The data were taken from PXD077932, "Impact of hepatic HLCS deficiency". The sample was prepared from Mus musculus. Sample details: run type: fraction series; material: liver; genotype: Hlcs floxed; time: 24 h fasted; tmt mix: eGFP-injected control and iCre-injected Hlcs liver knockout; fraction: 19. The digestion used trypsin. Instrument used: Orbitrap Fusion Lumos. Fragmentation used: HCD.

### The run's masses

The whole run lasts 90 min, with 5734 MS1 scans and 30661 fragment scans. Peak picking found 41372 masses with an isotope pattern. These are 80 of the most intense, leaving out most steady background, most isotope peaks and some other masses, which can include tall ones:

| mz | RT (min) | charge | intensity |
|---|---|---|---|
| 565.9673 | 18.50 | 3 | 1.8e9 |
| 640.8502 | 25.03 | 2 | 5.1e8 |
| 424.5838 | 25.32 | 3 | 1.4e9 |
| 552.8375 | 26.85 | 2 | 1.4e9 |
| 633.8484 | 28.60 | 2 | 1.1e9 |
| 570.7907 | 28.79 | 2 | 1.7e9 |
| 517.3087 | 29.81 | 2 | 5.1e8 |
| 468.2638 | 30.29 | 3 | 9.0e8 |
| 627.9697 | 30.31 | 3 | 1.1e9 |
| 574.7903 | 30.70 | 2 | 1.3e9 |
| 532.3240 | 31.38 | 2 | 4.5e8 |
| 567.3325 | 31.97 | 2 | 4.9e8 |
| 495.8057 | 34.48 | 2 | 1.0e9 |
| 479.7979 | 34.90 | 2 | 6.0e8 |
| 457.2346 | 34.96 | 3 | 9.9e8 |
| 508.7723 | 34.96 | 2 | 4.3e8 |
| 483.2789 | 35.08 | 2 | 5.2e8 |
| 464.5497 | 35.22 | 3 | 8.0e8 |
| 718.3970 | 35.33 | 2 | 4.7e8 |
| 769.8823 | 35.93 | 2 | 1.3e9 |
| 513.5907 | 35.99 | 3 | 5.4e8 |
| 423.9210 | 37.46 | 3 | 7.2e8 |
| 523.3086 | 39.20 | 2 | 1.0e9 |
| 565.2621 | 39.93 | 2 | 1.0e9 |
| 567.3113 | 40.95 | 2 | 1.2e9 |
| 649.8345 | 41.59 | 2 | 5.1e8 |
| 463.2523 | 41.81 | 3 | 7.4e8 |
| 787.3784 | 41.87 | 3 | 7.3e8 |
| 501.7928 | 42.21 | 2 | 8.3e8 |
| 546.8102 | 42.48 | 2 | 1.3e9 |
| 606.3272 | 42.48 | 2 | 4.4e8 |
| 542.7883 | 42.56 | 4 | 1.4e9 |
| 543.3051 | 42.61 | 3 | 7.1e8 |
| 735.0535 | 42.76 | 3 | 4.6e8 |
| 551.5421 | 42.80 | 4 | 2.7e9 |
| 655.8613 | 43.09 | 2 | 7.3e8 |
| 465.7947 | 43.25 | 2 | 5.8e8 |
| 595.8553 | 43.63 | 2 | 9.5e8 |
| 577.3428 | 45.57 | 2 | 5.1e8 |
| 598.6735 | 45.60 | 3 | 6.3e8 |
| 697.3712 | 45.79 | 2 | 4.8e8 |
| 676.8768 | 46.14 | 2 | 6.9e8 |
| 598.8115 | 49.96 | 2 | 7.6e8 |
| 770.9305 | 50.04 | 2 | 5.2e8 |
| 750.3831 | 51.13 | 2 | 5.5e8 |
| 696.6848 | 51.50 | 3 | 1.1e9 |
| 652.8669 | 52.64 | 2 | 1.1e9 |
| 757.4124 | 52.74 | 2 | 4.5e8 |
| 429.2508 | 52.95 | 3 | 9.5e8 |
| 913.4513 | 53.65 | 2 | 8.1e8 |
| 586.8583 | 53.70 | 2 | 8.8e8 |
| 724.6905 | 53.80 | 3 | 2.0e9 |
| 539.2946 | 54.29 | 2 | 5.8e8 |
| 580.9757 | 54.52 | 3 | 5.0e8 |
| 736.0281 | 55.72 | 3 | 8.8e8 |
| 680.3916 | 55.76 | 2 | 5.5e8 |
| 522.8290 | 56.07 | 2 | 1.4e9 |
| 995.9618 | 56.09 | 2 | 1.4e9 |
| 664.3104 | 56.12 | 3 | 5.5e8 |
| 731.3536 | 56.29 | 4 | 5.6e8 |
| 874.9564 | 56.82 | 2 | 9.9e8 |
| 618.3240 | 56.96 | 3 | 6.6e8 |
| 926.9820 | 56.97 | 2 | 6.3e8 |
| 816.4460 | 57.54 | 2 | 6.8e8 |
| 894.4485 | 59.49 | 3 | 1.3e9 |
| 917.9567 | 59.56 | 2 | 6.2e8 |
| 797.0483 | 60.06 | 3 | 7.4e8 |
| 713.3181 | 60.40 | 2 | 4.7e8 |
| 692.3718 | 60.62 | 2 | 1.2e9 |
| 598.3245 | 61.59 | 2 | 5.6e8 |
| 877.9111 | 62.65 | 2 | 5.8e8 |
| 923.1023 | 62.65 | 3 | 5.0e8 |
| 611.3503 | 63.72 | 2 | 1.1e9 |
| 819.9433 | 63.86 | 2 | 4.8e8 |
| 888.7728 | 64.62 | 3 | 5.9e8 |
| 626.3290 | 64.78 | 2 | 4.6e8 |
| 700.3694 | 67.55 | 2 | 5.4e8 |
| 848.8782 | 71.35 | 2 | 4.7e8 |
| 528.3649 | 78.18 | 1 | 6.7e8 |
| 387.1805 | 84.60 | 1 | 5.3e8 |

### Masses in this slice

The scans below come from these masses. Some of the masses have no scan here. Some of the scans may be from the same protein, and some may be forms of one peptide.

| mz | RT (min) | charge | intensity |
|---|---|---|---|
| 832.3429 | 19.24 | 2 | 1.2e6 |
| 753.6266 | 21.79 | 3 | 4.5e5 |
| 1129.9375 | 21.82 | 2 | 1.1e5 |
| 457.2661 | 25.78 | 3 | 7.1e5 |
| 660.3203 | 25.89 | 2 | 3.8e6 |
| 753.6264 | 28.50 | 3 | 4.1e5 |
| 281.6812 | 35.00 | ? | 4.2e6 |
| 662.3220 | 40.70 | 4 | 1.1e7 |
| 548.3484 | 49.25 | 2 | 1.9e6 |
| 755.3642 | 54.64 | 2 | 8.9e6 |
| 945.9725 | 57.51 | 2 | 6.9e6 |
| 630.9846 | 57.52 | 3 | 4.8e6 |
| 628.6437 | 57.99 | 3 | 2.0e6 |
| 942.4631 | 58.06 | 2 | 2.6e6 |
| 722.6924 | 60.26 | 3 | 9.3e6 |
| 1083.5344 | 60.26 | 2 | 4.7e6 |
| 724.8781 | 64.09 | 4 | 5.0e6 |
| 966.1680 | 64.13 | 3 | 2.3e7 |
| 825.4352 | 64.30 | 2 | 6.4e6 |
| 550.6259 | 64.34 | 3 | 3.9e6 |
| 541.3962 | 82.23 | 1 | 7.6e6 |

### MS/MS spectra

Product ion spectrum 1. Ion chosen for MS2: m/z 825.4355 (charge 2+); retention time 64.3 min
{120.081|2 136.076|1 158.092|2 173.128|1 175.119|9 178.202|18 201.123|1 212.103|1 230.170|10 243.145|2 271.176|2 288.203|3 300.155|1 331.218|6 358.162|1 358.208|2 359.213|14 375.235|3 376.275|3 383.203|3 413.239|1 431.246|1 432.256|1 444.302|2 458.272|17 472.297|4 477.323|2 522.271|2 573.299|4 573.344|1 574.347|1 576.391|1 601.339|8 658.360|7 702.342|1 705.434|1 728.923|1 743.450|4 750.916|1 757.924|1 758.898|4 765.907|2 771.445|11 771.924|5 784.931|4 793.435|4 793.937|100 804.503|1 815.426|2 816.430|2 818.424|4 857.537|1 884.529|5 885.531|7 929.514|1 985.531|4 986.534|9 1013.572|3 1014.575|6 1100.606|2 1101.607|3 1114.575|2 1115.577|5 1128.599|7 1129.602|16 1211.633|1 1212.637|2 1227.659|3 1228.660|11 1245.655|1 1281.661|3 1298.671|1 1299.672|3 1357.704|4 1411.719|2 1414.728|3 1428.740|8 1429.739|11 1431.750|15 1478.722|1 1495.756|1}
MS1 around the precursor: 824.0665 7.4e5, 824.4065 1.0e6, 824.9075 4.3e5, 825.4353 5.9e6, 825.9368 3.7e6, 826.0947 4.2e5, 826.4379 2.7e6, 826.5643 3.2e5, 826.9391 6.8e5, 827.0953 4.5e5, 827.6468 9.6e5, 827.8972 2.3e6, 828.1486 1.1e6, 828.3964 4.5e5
First choice: (+229.16)-ELEGLLEDM(+15.99)SIR - secure, 99%
From: Transport and Golgi organization protein 1 homolog (Mia3, Q8BI84)
Explained peaks: 158.092: y1-NH3 | 175.119: y1 | 230.170: cleaved tag | 271.176: y2-NH3 | 288.203: y2 | 300.155: internal LEG | 331.218: a1 | 358.162: internal LED | 358.208: y3-NH3 | 359.213: b1 | 375.235: y3 | 413.239: internal LEGL | 444.302: a2 | 458.272: y4-CH4SO | 472.297: b2 | 522.271: y4 | 573.299: y5-CH4SO | 573.344: a3 | 601.339: b3 | 658.360: b4 | 702.342: y6-CH4SO | 743.450: a5 | 771.445: b5 | 793.435: p-CH4SO²⁺ | 815.426: y7-CH4SO | 816.430: p-H2O²⁺ | 884.529: b6 | 985.531: y9-CH4SO | 1013.572: b7 | 1100.606: a8 | 1114.575: y10-CH4SO | 1128.599: b8 | 1211.633: b9-CH4SO | 1227.659: y11-CH4SO | 1298.671: b10-CH4SO

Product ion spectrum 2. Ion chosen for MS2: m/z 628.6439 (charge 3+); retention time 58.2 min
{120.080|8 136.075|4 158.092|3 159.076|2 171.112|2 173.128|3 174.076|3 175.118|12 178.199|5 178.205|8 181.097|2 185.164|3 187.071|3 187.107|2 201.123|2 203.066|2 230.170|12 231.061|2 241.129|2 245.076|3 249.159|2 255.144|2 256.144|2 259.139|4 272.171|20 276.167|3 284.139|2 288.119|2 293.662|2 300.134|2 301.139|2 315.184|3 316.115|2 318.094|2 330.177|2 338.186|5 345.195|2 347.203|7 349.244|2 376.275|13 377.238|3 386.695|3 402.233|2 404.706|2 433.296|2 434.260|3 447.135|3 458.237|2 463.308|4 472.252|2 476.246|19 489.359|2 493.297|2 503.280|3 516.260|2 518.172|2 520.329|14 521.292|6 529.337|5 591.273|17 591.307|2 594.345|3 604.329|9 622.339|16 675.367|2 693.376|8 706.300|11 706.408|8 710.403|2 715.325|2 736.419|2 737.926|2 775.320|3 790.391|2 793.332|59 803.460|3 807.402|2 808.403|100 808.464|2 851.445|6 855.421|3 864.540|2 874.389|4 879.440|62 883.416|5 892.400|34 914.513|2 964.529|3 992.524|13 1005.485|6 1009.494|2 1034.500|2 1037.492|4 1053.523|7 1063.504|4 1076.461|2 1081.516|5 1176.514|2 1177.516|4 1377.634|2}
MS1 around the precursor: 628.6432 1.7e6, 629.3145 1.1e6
First choice: (+229.16)-FGSTADALVSDDEATR - secure, 99%
From: Transport and Golgi organization protein 1 homolog (Mia3, Q8BI84)
Explained peaks: 120.080: imm(F) | 158.092: y1-NH3 | 159.076: internal AD-CO | 175.118: y1 | 187.071: internal AD | 187.107: internal VS | 203.066: internal SD | 230.170: cleaved tag | 231.061: internal DD | 245.076: internal DE | 259.139: y2-NH3 | 276.167: y2 | 288.119: internal TAD | 316.115: internal DEA | 318.094: internal SDD | 330.177: y3-NH3 | 347.203: y3 | 349.244: a1 | 377.238: b1 | 434.260: b2 | 447.135: internal SDDE | 458.237: y4-H2O | 476.246: y4 | 493.297: a3 | 503.280: b3-H2O | 521.292: b3 | 591.273: y5 | 594.345: a4 | 604.329: b4-H2O | 622.339: b4 | 675.367: b5-H2O | 693.376: b5 | 706.300: y6 | 775.320: y7-H2O | 790.391: b6-H2O | 793.332: y7 | 808.403: b6 | 851.445: a7 | 874.389: y8-H2O | 879.440: b7 | 892.400: y8 | 964.529: a8 | 992.524: b8 | 1005.485: y9

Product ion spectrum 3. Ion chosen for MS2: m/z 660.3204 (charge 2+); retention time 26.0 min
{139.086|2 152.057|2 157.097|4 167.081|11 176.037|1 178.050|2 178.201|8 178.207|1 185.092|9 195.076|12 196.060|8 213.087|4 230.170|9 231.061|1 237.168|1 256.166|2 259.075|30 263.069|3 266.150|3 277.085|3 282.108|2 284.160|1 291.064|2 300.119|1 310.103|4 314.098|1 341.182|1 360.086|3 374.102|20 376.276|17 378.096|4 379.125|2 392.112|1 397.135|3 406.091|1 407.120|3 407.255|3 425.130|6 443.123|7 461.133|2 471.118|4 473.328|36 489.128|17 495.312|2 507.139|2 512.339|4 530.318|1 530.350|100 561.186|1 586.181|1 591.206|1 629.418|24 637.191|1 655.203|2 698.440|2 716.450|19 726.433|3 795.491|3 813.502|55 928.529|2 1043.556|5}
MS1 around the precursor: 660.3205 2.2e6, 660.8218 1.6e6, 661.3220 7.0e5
First choice: EM(+15.99)DDPSVGPK(+229.16) - secure, 99%
From: Splicing factor 3B subunit 2 (Sf3b2, Q3UJB0)
Explained peaks: 157.097: internal VG | 167.081: internal PS-H2O | 185.092: internal PS | 213.087: b2-CH4SO | 230.170: cleaved tag | 231.061: internal DD | 259.075: b2-H2O | 263.069: internal M(+15.99)D | 266.150: internal PSV-H2O | 277.085: b2 | 282.108: internal DPS-H2O | 284.160: internal PSV | 300.119: internal DPS | 341.182: internal PSVG | 374.102: b3-H2O | 376.276: y1 | 378.096: internal M(+15.99)DD | 392.112: b3 | 407.255: y6²⁺ | 473.328: y2 | 489.128: b4-H2O | 507.139: b4 | 512.339: y3-H2O | 530.350: y3 | 586.181: b5-H2O | 629.418: y4 | 698.440: y5-H2O | 716.450: y5 | 795.491: y6-H2O | 813.502: y6 | 928.529: y7 | 1043.556: y8

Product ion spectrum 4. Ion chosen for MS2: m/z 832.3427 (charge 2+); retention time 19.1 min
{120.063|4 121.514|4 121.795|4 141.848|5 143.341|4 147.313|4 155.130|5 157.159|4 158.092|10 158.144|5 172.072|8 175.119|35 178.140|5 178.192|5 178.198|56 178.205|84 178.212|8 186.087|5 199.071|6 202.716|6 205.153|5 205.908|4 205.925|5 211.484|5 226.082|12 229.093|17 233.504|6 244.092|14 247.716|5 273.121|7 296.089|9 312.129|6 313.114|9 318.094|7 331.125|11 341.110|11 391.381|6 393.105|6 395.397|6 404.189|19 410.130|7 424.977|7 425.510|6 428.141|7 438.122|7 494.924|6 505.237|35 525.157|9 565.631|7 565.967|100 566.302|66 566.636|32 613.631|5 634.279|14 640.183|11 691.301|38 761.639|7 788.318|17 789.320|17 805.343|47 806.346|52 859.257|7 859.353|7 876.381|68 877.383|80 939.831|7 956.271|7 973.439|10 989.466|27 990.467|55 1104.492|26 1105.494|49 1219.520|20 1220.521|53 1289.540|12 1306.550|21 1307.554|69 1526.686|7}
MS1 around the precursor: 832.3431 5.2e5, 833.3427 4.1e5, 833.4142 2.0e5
First choice: GGNESDDLANGETGGDR - secure, 99%
From: Transport and Golgi organization protein 1 homolog (Mia3, Q8BI84)
Explained peaks: 158.092: y1-NH3 | 175.119: y1 | 229.093: b3 | 273.121: y2-NH3 | 313.114: internal NES-H2O | 318.094: internal SDD | 331.125: internal NES | 341.110: b4-NH3 | 404.189: y4 | 428.141: b5-NH3 | 505.237: y5 | 634.279: y6 | 691.301: y7 | 805.343: y8 | 876.381: y9 | 989.466: y10 | 1104.492: y11 | 1219.520: y12 | 1306.550: y13

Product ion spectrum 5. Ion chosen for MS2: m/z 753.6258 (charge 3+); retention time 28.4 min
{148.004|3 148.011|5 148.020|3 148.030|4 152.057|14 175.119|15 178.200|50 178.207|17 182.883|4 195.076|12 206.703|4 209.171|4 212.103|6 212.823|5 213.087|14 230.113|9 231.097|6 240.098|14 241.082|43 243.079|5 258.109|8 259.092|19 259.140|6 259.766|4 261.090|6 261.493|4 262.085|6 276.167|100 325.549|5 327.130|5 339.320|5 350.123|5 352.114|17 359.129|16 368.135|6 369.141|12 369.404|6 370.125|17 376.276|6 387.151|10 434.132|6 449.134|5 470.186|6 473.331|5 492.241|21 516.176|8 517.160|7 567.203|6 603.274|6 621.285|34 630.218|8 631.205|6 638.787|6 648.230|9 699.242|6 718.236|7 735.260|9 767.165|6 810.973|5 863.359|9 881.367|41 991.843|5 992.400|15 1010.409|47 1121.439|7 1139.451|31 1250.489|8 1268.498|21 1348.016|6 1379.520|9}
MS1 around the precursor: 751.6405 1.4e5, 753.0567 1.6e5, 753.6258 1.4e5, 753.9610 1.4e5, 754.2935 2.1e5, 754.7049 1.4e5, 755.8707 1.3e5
First choice: QEEM(+15.99)NSQQEEEEMETDTR - secure, 99%
From: Splicing factor 3B subunit 2 (Sf3b2, Q3UJB0)
Explained peaks: 175.119: y1 | 213.087: internal ET-H2O | 230.113: a2 | 231.097: internal ET | 240.098: b2-H2O | 241.082: b2-NH3 | 243.079: internal EM-H2O | 258.109: b2 | 259.092: internal EE | 259.140: y2-NH3 | 261.090: internal EM | 262.085: internal M(+15.99)N | 276.167: y2 | 369.141: b3-H2O | 370.125: b3-NH3 | 387.151: b3 | 470.186: b4-CH4SO | 492.241: y4 | 516.176: b4-H2O | 517.160: b4-NH3 | 603.274: y5-H2O | 621.285: y5 | 630.218: b5-H2O | 631.205: b5-NH3 | 648.230: b5 | 718.236: b6-NH3 | 735.260: b6 | 881.367: y7 | 992.400: y8-H2O | 1010.409: y8 | 1121.439: y9-H2O | 1139.451: y9 | 1250.489: y10-H2O | 1268.498: y10 | 1379.520: y11-NH3

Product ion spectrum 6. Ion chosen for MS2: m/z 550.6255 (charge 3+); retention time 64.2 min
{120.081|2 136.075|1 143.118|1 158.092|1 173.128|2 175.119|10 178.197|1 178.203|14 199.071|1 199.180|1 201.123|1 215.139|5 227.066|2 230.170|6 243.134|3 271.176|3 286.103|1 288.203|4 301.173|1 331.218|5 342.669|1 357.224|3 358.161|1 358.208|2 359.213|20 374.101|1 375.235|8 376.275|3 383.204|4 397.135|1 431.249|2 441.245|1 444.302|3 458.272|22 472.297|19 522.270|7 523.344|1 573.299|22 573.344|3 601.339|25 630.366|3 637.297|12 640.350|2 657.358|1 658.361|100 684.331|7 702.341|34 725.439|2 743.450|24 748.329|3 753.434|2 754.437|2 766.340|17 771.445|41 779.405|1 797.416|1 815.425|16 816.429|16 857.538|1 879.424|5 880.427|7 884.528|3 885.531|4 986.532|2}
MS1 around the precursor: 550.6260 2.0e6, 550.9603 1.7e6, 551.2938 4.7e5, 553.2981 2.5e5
Same neutral mass as scan 1, in a different charge state and at about the same time. Recurring here: scan 1's b3, b4, b5, b6, y1, y2, y3 and y4.
First choice: (+229.16)-ELEGLLEDM(+15.99)SIR - secure, 99%
From: Transport and Golgi organization protein 1 homolog (Mia3, Q8BI84)
Explained peaks: 158.092: y1-NH3 | 173.128: internal SI-CO | 175.119: y1 | 201.123: internal SI | 215.139: internal LE-CO | 230.170: cleaved tag | 243.134: internal LE | 271.176: y2-NH3 | 288.203: y2 | 331.218: a1 | 357.224: y3-H2O | 358.161: internal LED | 358.208: y3-NH3 | 359.213: b1 | 375.235: y3 | 444.302: a2 | 458.272: y4-CH4SO | 472.297: b2 | 522.270: y4 | 573.299: y5-CH4SO | 573.344: a3 | 601.339: b3 | 630.366: a4 | 637.297: y5 | 640.350: b4-H2O | 658.361: b4 | 702.341: y6-CH4SO | 743.450: a5 | 748.329: y6-H2O | 753.434: b5-H2O | 766.340: y6 | 771.445: b5 | 815.425: y7-CH4SO | 816.429: y7-CH4SO M+1 | 879.424: y7 | 884.528: b6

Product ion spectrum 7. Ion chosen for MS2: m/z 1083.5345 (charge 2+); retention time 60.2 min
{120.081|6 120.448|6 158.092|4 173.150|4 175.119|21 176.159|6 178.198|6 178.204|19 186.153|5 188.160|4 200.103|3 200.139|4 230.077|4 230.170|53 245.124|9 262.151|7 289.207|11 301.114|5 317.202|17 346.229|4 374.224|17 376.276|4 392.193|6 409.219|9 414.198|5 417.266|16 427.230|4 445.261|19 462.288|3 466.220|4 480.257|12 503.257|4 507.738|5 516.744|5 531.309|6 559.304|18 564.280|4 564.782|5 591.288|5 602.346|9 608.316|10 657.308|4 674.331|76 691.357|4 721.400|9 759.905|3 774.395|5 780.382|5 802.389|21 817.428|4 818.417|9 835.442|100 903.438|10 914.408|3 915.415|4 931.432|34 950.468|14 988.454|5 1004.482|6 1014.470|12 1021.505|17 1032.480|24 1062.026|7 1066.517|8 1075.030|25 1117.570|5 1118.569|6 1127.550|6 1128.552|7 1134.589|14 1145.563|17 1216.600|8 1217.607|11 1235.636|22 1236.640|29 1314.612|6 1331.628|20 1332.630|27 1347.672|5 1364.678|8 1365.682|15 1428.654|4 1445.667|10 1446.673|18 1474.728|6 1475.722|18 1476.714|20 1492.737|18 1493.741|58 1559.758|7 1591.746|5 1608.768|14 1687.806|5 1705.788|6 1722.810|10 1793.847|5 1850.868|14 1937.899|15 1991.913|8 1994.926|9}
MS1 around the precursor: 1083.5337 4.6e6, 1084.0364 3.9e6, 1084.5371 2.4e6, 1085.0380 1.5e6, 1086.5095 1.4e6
First choice: (+229.16)-SGANDQETLADNIQAFSR - secure, 99%
From: 2-Hydroxyacid oxidase 1 (Hao1, Q9WU19)
Explained peaks: 120.081: imm(F) | 158.092: y1-NH3 | 175.119: y1 | 200.103: internal QA | 230.077: internal ND | 230.170: cleaved tag | 245.124: y2-NH3 | 262.151: y2 | 289.207: a1 | 301.114: internal AND | 317.202: b1 | 346.229: a2 | 374.224: b2 | 392.193: y3-NH3 | 409.219: y3 | 414.198: internal LADN | 417.266: a3 | 427.230: internal NIQA | 445.261: b3 | 480.257: y4 | 531.309: a4 | 559.304: b4 | 591.288: y5-NH3 | 608.316: y5 | 657.308: b5-NH3 | 674.331: b5 | 721.400: y6 | 774.395: a6 | 802.389: b6 | 817.428: y7-H2O | 818.417: y7-NH3 | 835.442: y7 | 903.438: a7 | 914.408: b7-NH3 | 915.415: b7-NH3 M+1 | 931.432: b7 | 950.468: y8 | 1004.482: y9-NH3 | 1014.470: b8-H2O | 1021.505: y9 | 1032.480: b8 | 1075.030: p-NH3²⁺ | 1117.570: y10-NH3 | 1118.569: y10-NH3 M+1 | 1127.550: b9-H2O | 1128.552: b9-H2O M+1 | 1134.589: y10 | 1145.563: b9 | 1216.600: b10 | 1217.607: b10 M+1 | 1235.636: y11 | 1236.640: y11 M+1 | 1314.612: b11-NH3 | 1331.628: b11 | 1332.630: b11 M+1 | 1364.678: y12 | 1428.654: b12-NH3 | 1445.667: b12 | 1446.673: b12 M+1 | 1474.728: y13-H2O | 1475.722: y13-NH3 | 1476.714: y13-NH3 M+1 | 1492.737: y13

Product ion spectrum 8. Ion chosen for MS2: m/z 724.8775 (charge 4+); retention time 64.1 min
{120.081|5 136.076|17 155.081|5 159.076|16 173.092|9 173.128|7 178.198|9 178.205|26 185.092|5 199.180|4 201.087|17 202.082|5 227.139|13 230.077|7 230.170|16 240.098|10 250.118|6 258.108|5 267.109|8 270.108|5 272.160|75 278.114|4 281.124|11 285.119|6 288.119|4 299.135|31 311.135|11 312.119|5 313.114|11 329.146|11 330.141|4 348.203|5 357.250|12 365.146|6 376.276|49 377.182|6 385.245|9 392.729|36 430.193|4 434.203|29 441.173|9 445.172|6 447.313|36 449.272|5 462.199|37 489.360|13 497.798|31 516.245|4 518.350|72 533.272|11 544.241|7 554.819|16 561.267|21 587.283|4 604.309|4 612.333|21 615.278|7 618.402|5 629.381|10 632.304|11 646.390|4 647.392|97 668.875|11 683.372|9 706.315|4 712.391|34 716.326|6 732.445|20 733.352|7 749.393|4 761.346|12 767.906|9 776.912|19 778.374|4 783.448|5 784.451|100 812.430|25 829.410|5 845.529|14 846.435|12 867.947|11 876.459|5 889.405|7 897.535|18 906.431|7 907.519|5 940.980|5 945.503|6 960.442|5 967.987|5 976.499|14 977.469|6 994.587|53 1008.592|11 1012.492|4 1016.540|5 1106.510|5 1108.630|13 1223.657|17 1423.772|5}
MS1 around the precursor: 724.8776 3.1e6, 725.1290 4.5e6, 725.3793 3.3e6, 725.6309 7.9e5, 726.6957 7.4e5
First choice: TGLIPSNYVAEQAESIDNPLHEAAK(+229.16) - secure, 99%
From: Osteoclast-stimulating factor 1 (Ostf1, Q62422)
Explained peaks: 136.076: imm(Y) | 159.076: b2 | 173.092: internal AE-CO | 185.092: internal PS | 201.087: internal AE | 202.082: internal SN | 230.077: internal DN | 230.170: cleaved tag | 240.098: internal EQ-H2O | 250.118: internal NY-CO | 258.108: internal EQ | 267.109: internal HE | 270.108: internal AES-H2O | 272.160: b3 | 278.114: internal NY | 281.124: internal PSN-H2O | 288.119: internal AES | 299.135: internal PSN | 311.135: internal AEQ-H2O | 329.146: internal AEQ | 348.203: internal PLH | 357.250: a4 | 365.146: internal SNY | 376.276: y1 | 377.182: internal NYV | 385.245: b4 | 392.729: y5²⁺ | 430.193: internal SIDN | 447.313: y2 | 449.272: y6²⁺ | 462.199: internal PSNY | 497.798: y7²⁺ | 518.350: y3 | 554.819: y8²⁺ | 561.267: internal PSNYV | 612.333: y9²⁺ | 629.381: y4-H2O | 632.304: internal PSNYVA | 647.392: y4 | 668.875: y10²⁺ | 683.372: b7 | 712.391: y11²⁺ | 767.906: y12-H2O²⁺ | 776.912: y12²⁺ | 784.451: y5 | 812.430: y13²⁺ | 829.410: b8-NH3 | 846.435: b8 | 867.947: y14-NH3²⁺ | 876.459: y14²⁺ | 897.535: y6 | 940.980: y15²⁺ | 945.503: b9 | 967.987: y16-NH3²⁺ | 976.499: y16²⁺ | 994.587: y7 | 1016.540: b10 | 1108.630: y8 | 1223.657: y9 | 1423.772: y11

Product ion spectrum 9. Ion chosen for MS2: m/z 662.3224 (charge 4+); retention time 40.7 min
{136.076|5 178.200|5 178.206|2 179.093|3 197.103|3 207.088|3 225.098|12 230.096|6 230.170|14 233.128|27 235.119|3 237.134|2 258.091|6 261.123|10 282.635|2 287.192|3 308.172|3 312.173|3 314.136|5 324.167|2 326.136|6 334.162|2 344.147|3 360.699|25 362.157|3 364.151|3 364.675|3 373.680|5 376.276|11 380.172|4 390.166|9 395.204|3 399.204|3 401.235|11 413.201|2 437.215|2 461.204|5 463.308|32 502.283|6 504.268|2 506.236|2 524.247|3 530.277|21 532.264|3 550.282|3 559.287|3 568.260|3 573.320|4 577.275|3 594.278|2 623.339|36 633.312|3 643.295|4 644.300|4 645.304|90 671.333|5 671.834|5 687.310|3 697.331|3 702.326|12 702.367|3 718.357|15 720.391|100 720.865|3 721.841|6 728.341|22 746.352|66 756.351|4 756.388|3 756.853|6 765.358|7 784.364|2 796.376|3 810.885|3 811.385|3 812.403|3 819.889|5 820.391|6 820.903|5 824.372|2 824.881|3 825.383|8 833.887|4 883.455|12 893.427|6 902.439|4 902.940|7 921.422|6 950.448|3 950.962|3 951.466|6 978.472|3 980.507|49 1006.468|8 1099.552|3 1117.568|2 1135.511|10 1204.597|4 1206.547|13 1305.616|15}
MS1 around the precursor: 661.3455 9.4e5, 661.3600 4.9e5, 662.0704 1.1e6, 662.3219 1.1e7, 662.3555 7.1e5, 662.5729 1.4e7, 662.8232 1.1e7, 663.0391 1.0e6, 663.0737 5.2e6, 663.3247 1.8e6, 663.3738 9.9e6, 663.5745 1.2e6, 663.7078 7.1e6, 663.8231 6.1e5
First choice: (+229.16)-GNEDTPYEAVHSHPYPC(+57.02)SK(+229.16) - secure, 99%
From: 3 beta-hydroxysteroid dehydrogenase type 7 (Hsd3b7, Q9EQC1)
Explained peaks: 136.076: imm(Y) | 197.103: internal HS-CO | 207.088: internal HS-H2O | 225.098: internal HS | 230.096: internal PC(+57.02)-CO | 230.170: cleaved tag | 233.128: internal PY-CO | 235.119: internal HP | 237.134: internal VH | 258.091: internal PC(+57.02) | 261.123: internal PY | 287.192: b1 | 308.172: internal AVH | 312.173: y3²⁺ | 314.136: internal DTP | 324.167: internal VHS | 344.147: internal HSH-H2O | 360.699: y4²⁺ | 362.157: internal HSH | 364.151: internal YEA | 376.276: y1 | 390.166: internal PYE | 395.204: internal AVHS | 401.235: b2 | 437.215: internal EAVH | 461.204: internal PYEA | 463.308: y2 | 502.283: a3 | 530.277: b3 | 550.282: y7-H2O²⁺ | 559.287: y7²⁺ | 623.339: y3 | 645.304: b4 | 671.333: y9²⁺ | 671.834: y9²⁺ M+1 | 697.331: internal PYEAVH | 718.357: a5 | 720.391: y4 | 720.865: y10²⁺ | 721.841: b11²⁺ | 728.341: b5-H2O | 746.352: b5 | 756.351: b12-H2O²⁺ | 756.388: y11²⁺ | 756.853: b12-H2O²⁺ M+1 | 765.358: b12²⁺ | 820.903: y12²⁺ | 824.881: b13-H2O²⁺ | 833.887: b13²⁺ | 883.455: y5 | 893.427: y13-H2O²⁺ | 902.439: y13²⁺ | 902.940: y13²⁺ M+1 | 950.962: y14²⁺ | 951.466: y14²⁺ M+1 | 978.472: a7 | 980.507: y6 | 1006.468: b7 | 1099.552: y7-H2O | 1117.568: y7 | 1135.511: b8 | 1204.597: y8 | 1206.547: b9 | 1305.616: b10

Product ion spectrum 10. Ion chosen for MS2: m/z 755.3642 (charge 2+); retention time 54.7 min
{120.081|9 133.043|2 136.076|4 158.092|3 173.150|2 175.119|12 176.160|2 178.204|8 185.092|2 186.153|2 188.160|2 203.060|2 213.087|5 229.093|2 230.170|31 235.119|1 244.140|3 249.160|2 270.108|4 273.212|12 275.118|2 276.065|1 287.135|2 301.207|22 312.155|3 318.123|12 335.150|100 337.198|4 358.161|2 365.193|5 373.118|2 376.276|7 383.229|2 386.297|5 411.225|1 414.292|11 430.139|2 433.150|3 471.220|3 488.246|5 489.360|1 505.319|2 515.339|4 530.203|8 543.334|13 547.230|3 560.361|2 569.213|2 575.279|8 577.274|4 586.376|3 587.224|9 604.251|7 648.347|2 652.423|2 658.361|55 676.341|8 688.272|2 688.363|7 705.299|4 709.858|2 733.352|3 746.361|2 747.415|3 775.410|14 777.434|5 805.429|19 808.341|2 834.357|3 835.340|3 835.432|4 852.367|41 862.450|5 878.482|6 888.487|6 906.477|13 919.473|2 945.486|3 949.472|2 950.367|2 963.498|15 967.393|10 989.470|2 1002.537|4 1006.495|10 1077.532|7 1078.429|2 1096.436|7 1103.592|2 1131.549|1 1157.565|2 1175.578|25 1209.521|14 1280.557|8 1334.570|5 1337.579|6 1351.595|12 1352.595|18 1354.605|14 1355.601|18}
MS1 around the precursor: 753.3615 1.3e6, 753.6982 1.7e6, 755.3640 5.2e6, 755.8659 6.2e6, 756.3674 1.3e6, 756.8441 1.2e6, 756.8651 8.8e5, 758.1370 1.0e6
First choice: (+229.16)-ALEDFTGPDC(+57.02)R - secure, 99%
From: Transport and Golgi organization protein 1 homolog (Mia3, Q8BI84)
Explained peaks: 120.081: imm(F) | 133.043: imm(C(cam)) | 158.092: y1-NH3 | 175.119: y1 | 185.092: internal PD-CO | 213.087: internal PD | 230.170: cleaved tag | 270.108: internal GPD | 273.212: a1 | 276.065: internal DC(+57.02) | 301.207: b1 | 318.123: y2-NH3 | 335.150: y2 | 358.161: internal LED | 373.118: internal PDC(+57.02) | 386.297: a2 | 414.292: b2 | 430.139: internal GPDC(+57.02) | 433.150: y3-NH3 | 515.339: a3 | 530.203: y4-NH3 | 543.334: b3 | 547.230: y4 | 587.224: y5-NH3 | 604.251: y5 | 658.361: b4 | 688.272: y6-NH3 | 705.299: y6 | 746.361: p-H2O²⁺ | 777.434: a5 | 805.429: b5 | 834.357: y7-H2O | 835.340: y7-NH3 | 852.367: y7 | 878.482: a6 | 906.477: b6 | 945.486: b7-H2O | 950.367: y8-NH3 | 963.498: b7 | 967.393: y8 | 1078.429: y9-H2O | 1096.436: y9 | 1157.565: b9-H2O | 1175.578: b9 | 1209.521: y10

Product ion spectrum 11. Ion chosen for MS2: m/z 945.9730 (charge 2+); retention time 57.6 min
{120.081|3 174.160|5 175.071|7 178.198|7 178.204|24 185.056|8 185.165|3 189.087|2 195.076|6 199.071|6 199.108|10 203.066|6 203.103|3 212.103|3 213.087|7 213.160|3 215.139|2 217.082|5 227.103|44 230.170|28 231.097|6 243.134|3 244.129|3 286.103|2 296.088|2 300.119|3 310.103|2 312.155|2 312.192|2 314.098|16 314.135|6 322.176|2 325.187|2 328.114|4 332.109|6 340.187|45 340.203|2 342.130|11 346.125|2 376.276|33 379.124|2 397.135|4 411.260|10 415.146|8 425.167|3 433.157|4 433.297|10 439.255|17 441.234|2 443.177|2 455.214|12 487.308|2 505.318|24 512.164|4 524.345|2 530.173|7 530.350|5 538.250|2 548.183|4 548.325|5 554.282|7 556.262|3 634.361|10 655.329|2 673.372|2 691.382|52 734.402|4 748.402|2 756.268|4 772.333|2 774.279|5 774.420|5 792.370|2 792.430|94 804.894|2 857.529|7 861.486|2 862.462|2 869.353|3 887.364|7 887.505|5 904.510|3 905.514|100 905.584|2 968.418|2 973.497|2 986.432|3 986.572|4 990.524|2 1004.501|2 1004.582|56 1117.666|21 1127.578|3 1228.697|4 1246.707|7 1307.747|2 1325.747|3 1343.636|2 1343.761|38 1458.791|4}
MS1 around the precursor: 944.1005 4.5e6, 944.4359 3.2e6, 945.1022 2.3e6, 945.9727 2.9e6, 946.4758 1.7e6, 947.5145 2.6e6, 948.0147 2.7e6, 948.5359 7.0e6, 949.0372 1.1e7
First choice: DSETDPELVITGEEK(+229.16) - secure, 99%
From: Transport and Golgi organization protein 1 homolog (Mia3, Q8BI84)
Explained peaks: 175.071: a2 | 185.056: b2-H2O | 185.165: internal LV-CO | 189.087: internal SE-CO | 199.071: internal SE-H2O | 199.108: internal PE-CO | 203.066: b2 | 203.103: internal ET-CO | 213.087: internal DP | 213.160: internal LV | 215.139: internal IT | 217.082: internal SE | 227.103: internal PE | 230.170: cleaved tag | 231.097: internal ET | 243.134: internal EL | 314.098: b3-H2O | 314.135: internal TDP | 322.176: internal PEL-H2O | 328.114: internal ETD-H2O | 332.109: b3 | 340.187: internal PEL | 342.130: internal DPE | 346.125: internal ETD | 376.276: y1 | 415.146: b4-H2O | 433.157: b4 | 439.255: internal PELV | 443.177: internal ETDP | 455.214: internal DPEL | 487.308: y2-H2O | 505.318: y2 | 530.173: b5-H2O | 548.183: b5 | 634.361: y3 | 673.372: y4-H2O | 691.382: y4 | 756.268: b7-H2O | 774.279: b7 | 774.420: y5-H2O | 792.430: y5 | 869.353: b8-H2O | 887.364: b8 | 887.505: y6-H2O | 905.514: y6 | 968.418: b9-H2O | 986.432: b9 | 986.572: y7-H2O | 1004.582: y7 | 1117.666: y8 | 1228.697: y9-H2O | 1246.707: y9 | 1325.747: y10-H2O | 1343.761: y10 | 1458.791: y11

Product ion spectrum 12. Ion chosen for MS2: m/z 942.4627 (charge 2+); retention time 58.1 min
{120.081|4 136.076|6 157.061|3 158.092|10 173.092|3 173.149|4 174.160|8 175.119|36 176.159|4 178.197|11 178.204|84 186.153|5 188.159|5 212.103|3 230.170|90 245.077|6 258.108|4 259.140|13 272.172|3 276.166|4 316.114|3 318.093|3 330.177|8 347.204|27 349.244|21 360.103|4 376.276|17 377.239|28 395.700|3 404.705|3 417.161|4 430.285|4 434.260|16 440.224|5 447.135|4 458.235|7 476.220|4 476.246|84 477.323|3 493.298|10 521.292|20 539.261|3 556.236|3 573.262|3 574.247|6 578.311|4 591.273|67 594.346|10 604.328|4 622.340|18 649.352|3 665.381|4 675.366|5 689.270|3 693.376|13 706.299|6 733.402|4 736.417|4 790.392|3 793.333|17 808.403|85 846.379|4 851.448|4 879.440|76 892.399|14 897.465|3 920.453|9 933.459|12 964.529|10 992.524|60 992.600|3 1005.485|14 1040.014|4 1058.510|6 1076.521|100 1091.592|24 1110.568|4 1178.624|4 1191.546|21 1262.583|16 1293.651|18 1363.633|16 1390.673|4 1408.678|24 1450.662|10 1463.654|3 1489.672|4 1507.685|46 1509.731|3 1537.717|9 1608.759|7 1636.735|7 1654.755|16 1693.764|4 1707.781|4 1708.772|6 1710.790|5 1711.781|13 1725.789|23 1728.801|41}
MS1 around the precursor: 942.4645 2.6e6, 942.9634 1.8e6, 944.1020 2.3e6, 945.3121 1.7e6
Same neutral mass as scan 2, at another charge and at about the same time. Shared peaks include scan 2's y2, y3, y4, y5, y6, y7, y8 and y9.
First choice: (+229.16)-FGSTADALVSDDEATR - secure, 99%
From: Transport and Golgi organization protein 1 homolog (Mia3, Q8BI84)
Explained peaks: 120.081: imm(F) | 158.092: y1-NH3 | 173.092: internal TA | 175.119: y1 | 230.170: cleaved tag | 245.077: internal DE | 258.108: internal ADA | 259.140: y2-NH3 | 276.166: y2 | 316.114: internal DEA | 318.093: internal SDD | 330.177: y3-NH3 | 347.204: y3 | 349.244: a1 | 360.103: internal DDE | 377.239: b1 | 417.161: internal VSDD | 434.260: b2 | 447.135: internal SDDE | 458.235: y4-H2O | 476.246: y4 | 493.298: a3 | 521.292: b3 | 573.262: y5-H2O | 574.247: y5-NH3 | 591.273: y5 | 594.346: a4 | 604.328: b4-H2O | 622.340: b4 | 665.381: a5 | 675.366: b5-H2O | 689.270: y6-NH3 | 693.376: b5 | 706.299: y6 | 790.392: b6-H2O | 793.333: y7 | 808.403: b6 | 851.448: a7 | 879.440: b7 | 892.399: y8 | 933.459: p-H2O²⁺ | 964.529: a8 | 992.524: b8 | 1005.485: y9 | 1058.510: y10-H2O | 1076.521: y10 | 1091.592: b9 | 1178.624: b10 | 1191.546: y11 | 1262.583: y12 | 1293.651: b11 | 1363.633: y13 | 1390.673: b12-H2O | 1408.678: b12 | 1450.662: y14 | 1489.672: y15-H2O | 1507.685: y15 | 1509.731: a13 | 1537.717: b13 | 1608.759: b14

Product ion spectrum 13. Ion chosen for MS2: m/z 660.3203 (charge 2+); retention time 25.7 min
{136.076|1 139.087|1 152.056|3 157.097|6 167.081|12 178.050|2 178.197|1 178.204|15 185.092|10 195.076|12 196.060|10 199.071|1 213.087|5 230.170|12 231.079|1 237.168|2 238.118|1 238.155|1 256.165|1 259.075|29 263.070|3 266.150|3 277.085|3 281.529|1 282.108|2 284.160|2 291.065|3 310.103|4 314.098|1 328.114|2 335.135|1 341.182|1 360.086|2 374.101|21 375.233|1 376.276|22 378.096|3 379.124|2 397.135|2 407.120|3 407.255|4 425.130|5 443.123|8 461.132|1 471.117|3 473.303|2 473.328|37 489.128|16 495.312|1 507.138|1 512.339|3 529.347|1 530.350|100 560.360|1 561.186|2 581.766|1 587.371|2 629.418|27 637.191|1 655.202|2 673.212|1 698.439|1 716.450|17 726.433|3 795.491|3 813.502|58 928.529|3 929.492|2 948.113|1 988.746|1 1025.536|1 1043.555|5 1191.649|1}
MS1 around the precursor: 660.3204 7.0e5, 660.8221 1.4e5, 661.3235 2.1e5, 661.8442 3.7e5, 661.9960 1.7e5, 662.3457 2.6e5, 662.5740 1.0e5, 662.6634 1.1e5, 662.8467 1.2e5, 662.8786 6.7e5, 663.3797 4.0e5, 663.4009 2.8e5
The same precursor as scan 3 and at about the same time. Recurring here: that scan's y2, y3, y4, y5, y6, y6²⁺, y7 and y8.
First choice: EM(+15.99)DDPSVGPK(+229.16) - secure, 99%
From: Splicing factor 3B subunit 2 (Sf3b2, Q3UJB0)
Explained peaks: 157.097: internal VG | 167.081: internal PS-H2O | 185.092: internal PS | 213.087: b2-CH4SO | 230.170: cleaved tag | 259.075: b2-H2O | 263.070: internal M(+15.99)D | 266.150: internal PSV-H2O | 277.085: b2 | 284.160: internal PSV | 328.114: b3-CH4SO | 341.182: internal PSVG | 374.101: b3-H2O | 376.276: y1 | 378.096: internal M(+15.99)DD | 407.255: y6²⁺ | 473.328: y2 | 489.128: b4-H2O | 507.138: b4 | 512.339: y3-H2O | 530.350: y3 | 629.418: y4 | 673.212: b6-H2O | 698.439: y5-H2O | 716.450: y5 | 795.491: y6-H2O | 813.502: y6 | 928.529: y7 | 1025.536: y8-H2O | 1043.555: y8

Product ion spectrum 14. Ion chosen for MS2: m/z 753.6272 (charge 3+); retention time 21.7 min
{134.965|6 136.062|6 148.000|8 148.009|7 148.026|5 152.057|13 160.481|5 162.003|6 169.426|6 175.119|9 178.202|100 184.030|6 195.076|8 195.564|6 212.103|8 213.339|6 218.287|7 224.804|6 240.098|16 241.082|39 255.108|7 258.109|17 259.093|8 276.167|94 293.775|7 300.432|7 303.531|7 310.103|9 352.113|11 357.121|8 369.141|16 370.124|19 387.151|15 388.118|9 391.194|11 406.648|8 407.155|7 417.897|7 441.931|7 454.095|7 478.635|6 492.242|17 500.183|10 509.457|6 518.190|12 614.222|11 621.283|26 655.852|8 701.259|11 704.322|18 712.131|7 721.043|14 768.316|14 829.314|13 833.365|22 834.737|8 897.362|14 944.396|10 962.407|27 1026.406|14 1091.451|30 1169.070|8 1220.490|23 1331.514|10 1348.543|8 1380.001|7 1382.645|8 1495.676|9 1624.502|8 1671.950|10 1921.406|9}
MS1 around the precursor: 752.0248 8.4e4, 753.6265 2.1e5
The same precursor as scan 5, but 7 min earlier. A modification may sit on another residue here, which would move the fragments between the two sites. Recurring here: scan 5's b2, b3, y1, y2, y4 and y5.
First choice: QEEMNSQQEEEEM(+15.99)ETDTR - secure, 99%
From: Splicing factor 3B subunit 2 (Sf3b2, Q3UJB0)
Explained peaks: 175.119: y1 | 240.098: b2-H2O | 241.082: b2-NH3 | 258.109: b2 | 276.167: y2 | 369.141: b3-H2O | 370.124: b3-NH3 | 387.151: b3 | 391.194: y3 | 492.242: y4 | 500.183: b4-H2O | 518.190: b4 | 614.222: b5-H2O | 621.283: y5 | 701.259: b6-H2O | 704.322: y6-CH4SO | 768.316: y6 | 829.314: b7-H2O | 833.365: y7-CH4SO | 897.362: y7 | 962.407: y8-CH4SO | 1026.406: y8 | 1091.451: y9-CH4SO | 1220.490: y10-CH4SO | 1348.543: y11-CH4SO

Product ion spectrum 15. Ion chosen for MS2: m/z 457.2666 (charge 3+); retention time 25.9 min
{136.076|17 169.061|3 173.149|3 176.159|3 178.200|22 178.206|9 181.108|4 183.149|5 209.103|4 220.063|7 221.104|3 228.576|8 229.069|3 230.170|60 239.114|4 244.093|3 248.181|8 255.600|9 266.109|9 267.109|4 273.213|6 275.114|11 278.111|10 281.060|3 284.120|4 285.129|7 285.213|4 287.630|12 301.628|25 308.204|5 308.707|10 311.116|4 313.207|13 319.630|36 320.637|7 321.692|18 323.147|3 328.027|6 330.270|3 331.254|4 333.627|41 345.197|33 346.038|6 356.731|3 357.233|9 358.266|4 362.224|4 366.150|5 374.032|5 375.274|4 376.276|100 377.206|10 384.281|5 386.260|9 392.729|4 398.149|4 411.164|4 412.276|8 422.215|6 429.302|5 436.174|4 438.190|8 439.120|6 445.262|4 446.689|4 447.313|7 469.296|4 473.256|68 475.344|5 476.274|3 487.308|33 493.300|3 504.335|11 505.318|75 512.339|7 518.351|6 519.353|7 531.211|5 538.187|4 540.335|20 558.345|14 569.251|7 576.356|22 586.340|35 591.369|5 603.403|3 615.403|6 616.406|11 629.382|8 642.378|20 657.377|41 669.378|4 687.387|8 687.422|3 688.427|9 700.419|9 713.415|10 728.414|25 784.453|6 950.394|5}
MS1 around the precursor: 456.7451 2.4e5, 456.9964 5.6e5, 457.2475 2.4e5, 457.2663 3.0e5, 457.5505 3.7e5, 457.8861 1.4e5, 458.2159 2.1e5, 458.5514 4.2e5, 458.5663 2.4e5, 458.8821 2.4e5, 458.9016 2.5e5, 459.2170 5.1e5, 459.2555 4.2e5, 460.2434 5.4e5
First choice: (+229.16)-N(+0.98)QIAAHEK(+229.16) - secure, 99%
From: Transport and Golgi organization protein 1 homolog (Mia3, Q8BI84)
Explained peaks: 181.108: internal AH-CO | 209.103: internal AH | 230.170: cleaved tag | 239.114: internal HE-CO | 267.109: internal HE | 321.692: y3²⁺ | 345.197: b1 | 358.266: y1-H2O | 376.276: y1 | 392.729: y5²⁺ | 445.262: a2 | 473.256: b2 | 487.308: y2-H2O | 505.318: y2 | 558.345: a3 | 586.340: b3 | 629.382: a4 | 642.378: y3 | 657.377: b4 | 700.419: a5 | 713.415: y4 | 728.414: b5 | 784.453: y5

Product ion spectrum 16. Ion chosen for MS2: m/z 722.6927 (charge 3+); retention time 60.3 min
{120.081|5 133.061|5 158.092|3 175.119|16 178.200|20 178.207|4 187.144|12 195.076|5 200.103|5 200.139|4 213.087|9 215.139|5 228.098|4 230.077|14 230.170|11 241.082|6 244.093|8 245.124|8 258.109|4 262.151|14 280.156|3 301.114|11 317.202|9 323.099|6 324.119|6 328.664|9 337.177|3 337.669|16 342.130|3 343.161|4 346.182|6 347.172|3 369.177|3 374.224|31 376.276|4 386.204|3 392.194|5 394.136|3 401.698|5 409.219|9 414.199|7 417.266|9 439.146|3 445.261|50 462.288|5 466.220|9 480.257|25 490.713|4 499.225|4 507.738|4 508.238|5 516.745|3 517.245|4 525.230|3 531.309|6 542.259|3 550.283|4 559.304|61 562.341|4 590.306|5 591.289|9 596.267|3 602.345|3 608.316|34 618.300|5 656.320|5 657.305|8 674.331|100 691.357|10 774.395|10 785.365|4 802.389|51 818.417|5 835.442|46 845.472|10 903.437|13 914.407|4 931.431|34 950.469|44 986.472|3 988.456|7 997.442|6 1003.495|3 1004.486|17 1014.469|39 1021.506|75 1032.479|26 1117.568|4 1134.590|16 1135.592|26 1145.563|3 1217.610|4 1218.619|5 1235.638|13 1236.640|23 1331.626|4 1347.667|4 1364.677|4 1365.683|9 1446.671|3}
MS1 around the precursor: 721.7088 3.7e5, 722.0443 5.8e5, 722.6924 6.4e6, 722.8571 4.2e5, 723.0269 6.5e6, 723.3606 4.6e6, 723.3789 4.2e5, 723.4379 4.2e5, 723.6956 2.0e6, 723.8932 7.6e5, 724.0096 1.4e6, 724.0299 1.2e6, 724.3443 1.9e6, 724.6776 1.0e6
Same neutral mass as scan 7, at another charge and at about the same time. The peaks in common include scan 7's y4, y5, y7, y8, y9, y10, y11 and y12.
First choice: (+229.16)-SGANDQETLADNIQAFSR - secure, 99%
From: 2-Hydroxyacid oxidase 1 (Hao1, Q9WU19)
Explained peaks: 120.081: imm(F) | 158.092: y1-NH3 | 175.119: y1 | 187.144: internal TL-CO | 200.103: internal QA | 215.139: internal TL | 230.077: internal ND | 230.170: cleaved tag | 244.093: internal DQ | 245.124: y2-NH3 | 258.109: internal QE | 262.151: y2 | 301.114: internal AND | 317.202: b1 | 343.161: internal DNI | 347.172: internal QAF | 374.224: b2 | 392.194: y3-NH3 | 409.219: y3 | 414.199: internal LADN | 417.266: a3 | 445.261: b3 | 480.257: y4 | 531.309: a4 | 559.304: b4 | 590.306: y5-H2O | 591.289: y5-NH3 | 608.316: y5 | 656.320: b5-H2O | 657.305: b5-NH3 | 674.331: b5 | 774.395: a6 | 785.365: b6-NH3 | 802.389: b6 | 818.417: y7-NH3 | 835.442: y7 | 903.437: a7 | 914.407: b7-NH3 | 931.431: b7 | 950.469: y8 | 1003.495: y9-H2O | 1004.486: y9-NH3 | 1014.469: b8-H2O | 1021.506: y9 | 1032.479: b8 | 1117.568: y10-NH3 | 1134.590: y10 | 1145.563: b9 | 1218.619: y11-NH3 | 1235.638: y11 | 1331.626: b11 | 1364.677: y12

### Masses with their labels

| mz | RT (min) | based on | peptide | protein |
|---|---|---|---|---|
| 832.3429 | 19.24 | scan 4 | GGNESDDLANGETGGDR | Mia3 |
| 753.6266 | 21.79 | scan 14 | QEEMNSQQEEEEM(+15.99)ETDTR | Sf3b2 |
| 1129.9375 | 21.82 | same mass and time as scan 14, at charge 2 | QEEMNSQQEEEEM(+15.99)ETDTR | Sf3b2 |
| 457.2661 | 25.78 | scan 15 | (+229.16)-N(+0.98)QIAAHEK(+229.16) | Mia3 |
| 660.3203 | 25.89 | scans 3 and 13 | EM(+15.99)DDPSVGPK(+229.16) | Sf3b2 |
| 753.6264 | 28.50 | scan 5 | QEEM(+15.99)NSQQEEEEMETDTR | Sf3b2 |
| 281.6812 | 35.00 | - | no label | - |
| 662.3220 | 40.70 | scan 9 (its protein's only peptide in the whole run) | (+229.16)-GNEDTPYEAVHSHPYPC(+57.02)SK(+229.16) | Hsd3b7 (rests on one peptide) |
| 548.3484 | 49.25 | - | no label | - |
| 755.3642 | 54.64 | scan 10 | (+229.16)-ALEDFTGPDC(+57.02)R | Mia3 |
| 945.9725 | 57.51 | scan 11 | DSETDPELVITGEEK(+229.16) | Mia3 |
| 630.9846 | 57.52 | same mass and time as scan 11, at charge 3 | DSETDPELVITGEEK(+229.16) | Mia3 |
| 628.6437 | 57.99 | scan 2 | (+229.16)-FGSTADALVSDDEATR | Mia3 |
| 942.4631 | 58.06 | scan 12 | (+229.16)-FGSTADALVSDDEATR | Mia3 |
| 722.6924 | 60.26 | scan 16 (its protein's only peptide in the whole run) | (+229.16)-SGANDQETLADNIQAFSR | Hao1 (rests on one peptide) |
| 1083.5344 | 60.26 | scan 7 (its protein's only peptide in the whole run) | (+229.16)-SGANDQETLADNIQAFSR | Hao1 (rests on one peptide) |
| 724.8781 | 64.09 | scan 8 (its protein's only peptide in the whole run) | TGLIPSNYVAEQAESIDNPLHEAAK(+229.16) | Ostf1 (rests on one peptide) |
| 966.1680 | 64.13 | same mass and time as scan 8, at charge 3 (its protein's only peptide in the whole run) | TGLIPSNYVAEQAESIDNPLHEAAK(+229.16) | Ostf1 (rests on one peptide) |
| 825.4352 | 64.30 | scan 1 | (+229.16)-ELEGLLEDM(+15.99)SIR | Mia3 |
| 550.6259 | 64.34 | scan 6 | (+229.16)-ELEGLLEDM(+15.99)SIR | Mia3 |
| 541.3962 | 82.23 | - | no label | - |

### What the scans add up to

- Scans 1, 2, 4, 6, 10, 11, 12 and 15: 6 peptides of Transport and Golgi organization protein 1 homolog (Mia3, Q8BI84). These scans cover residues 52-62, 281-296, 440-454, 928-939, 1454-1470 and 1616-1623 of its 1930 residues.
- Scans 3, 5, 13 and 14: 2 peptides of Splicing factor 3B subunit 2 (Sf3b2, Q3UJB0). These scans cover residues 242-251 and 267-284 of its 878 residues.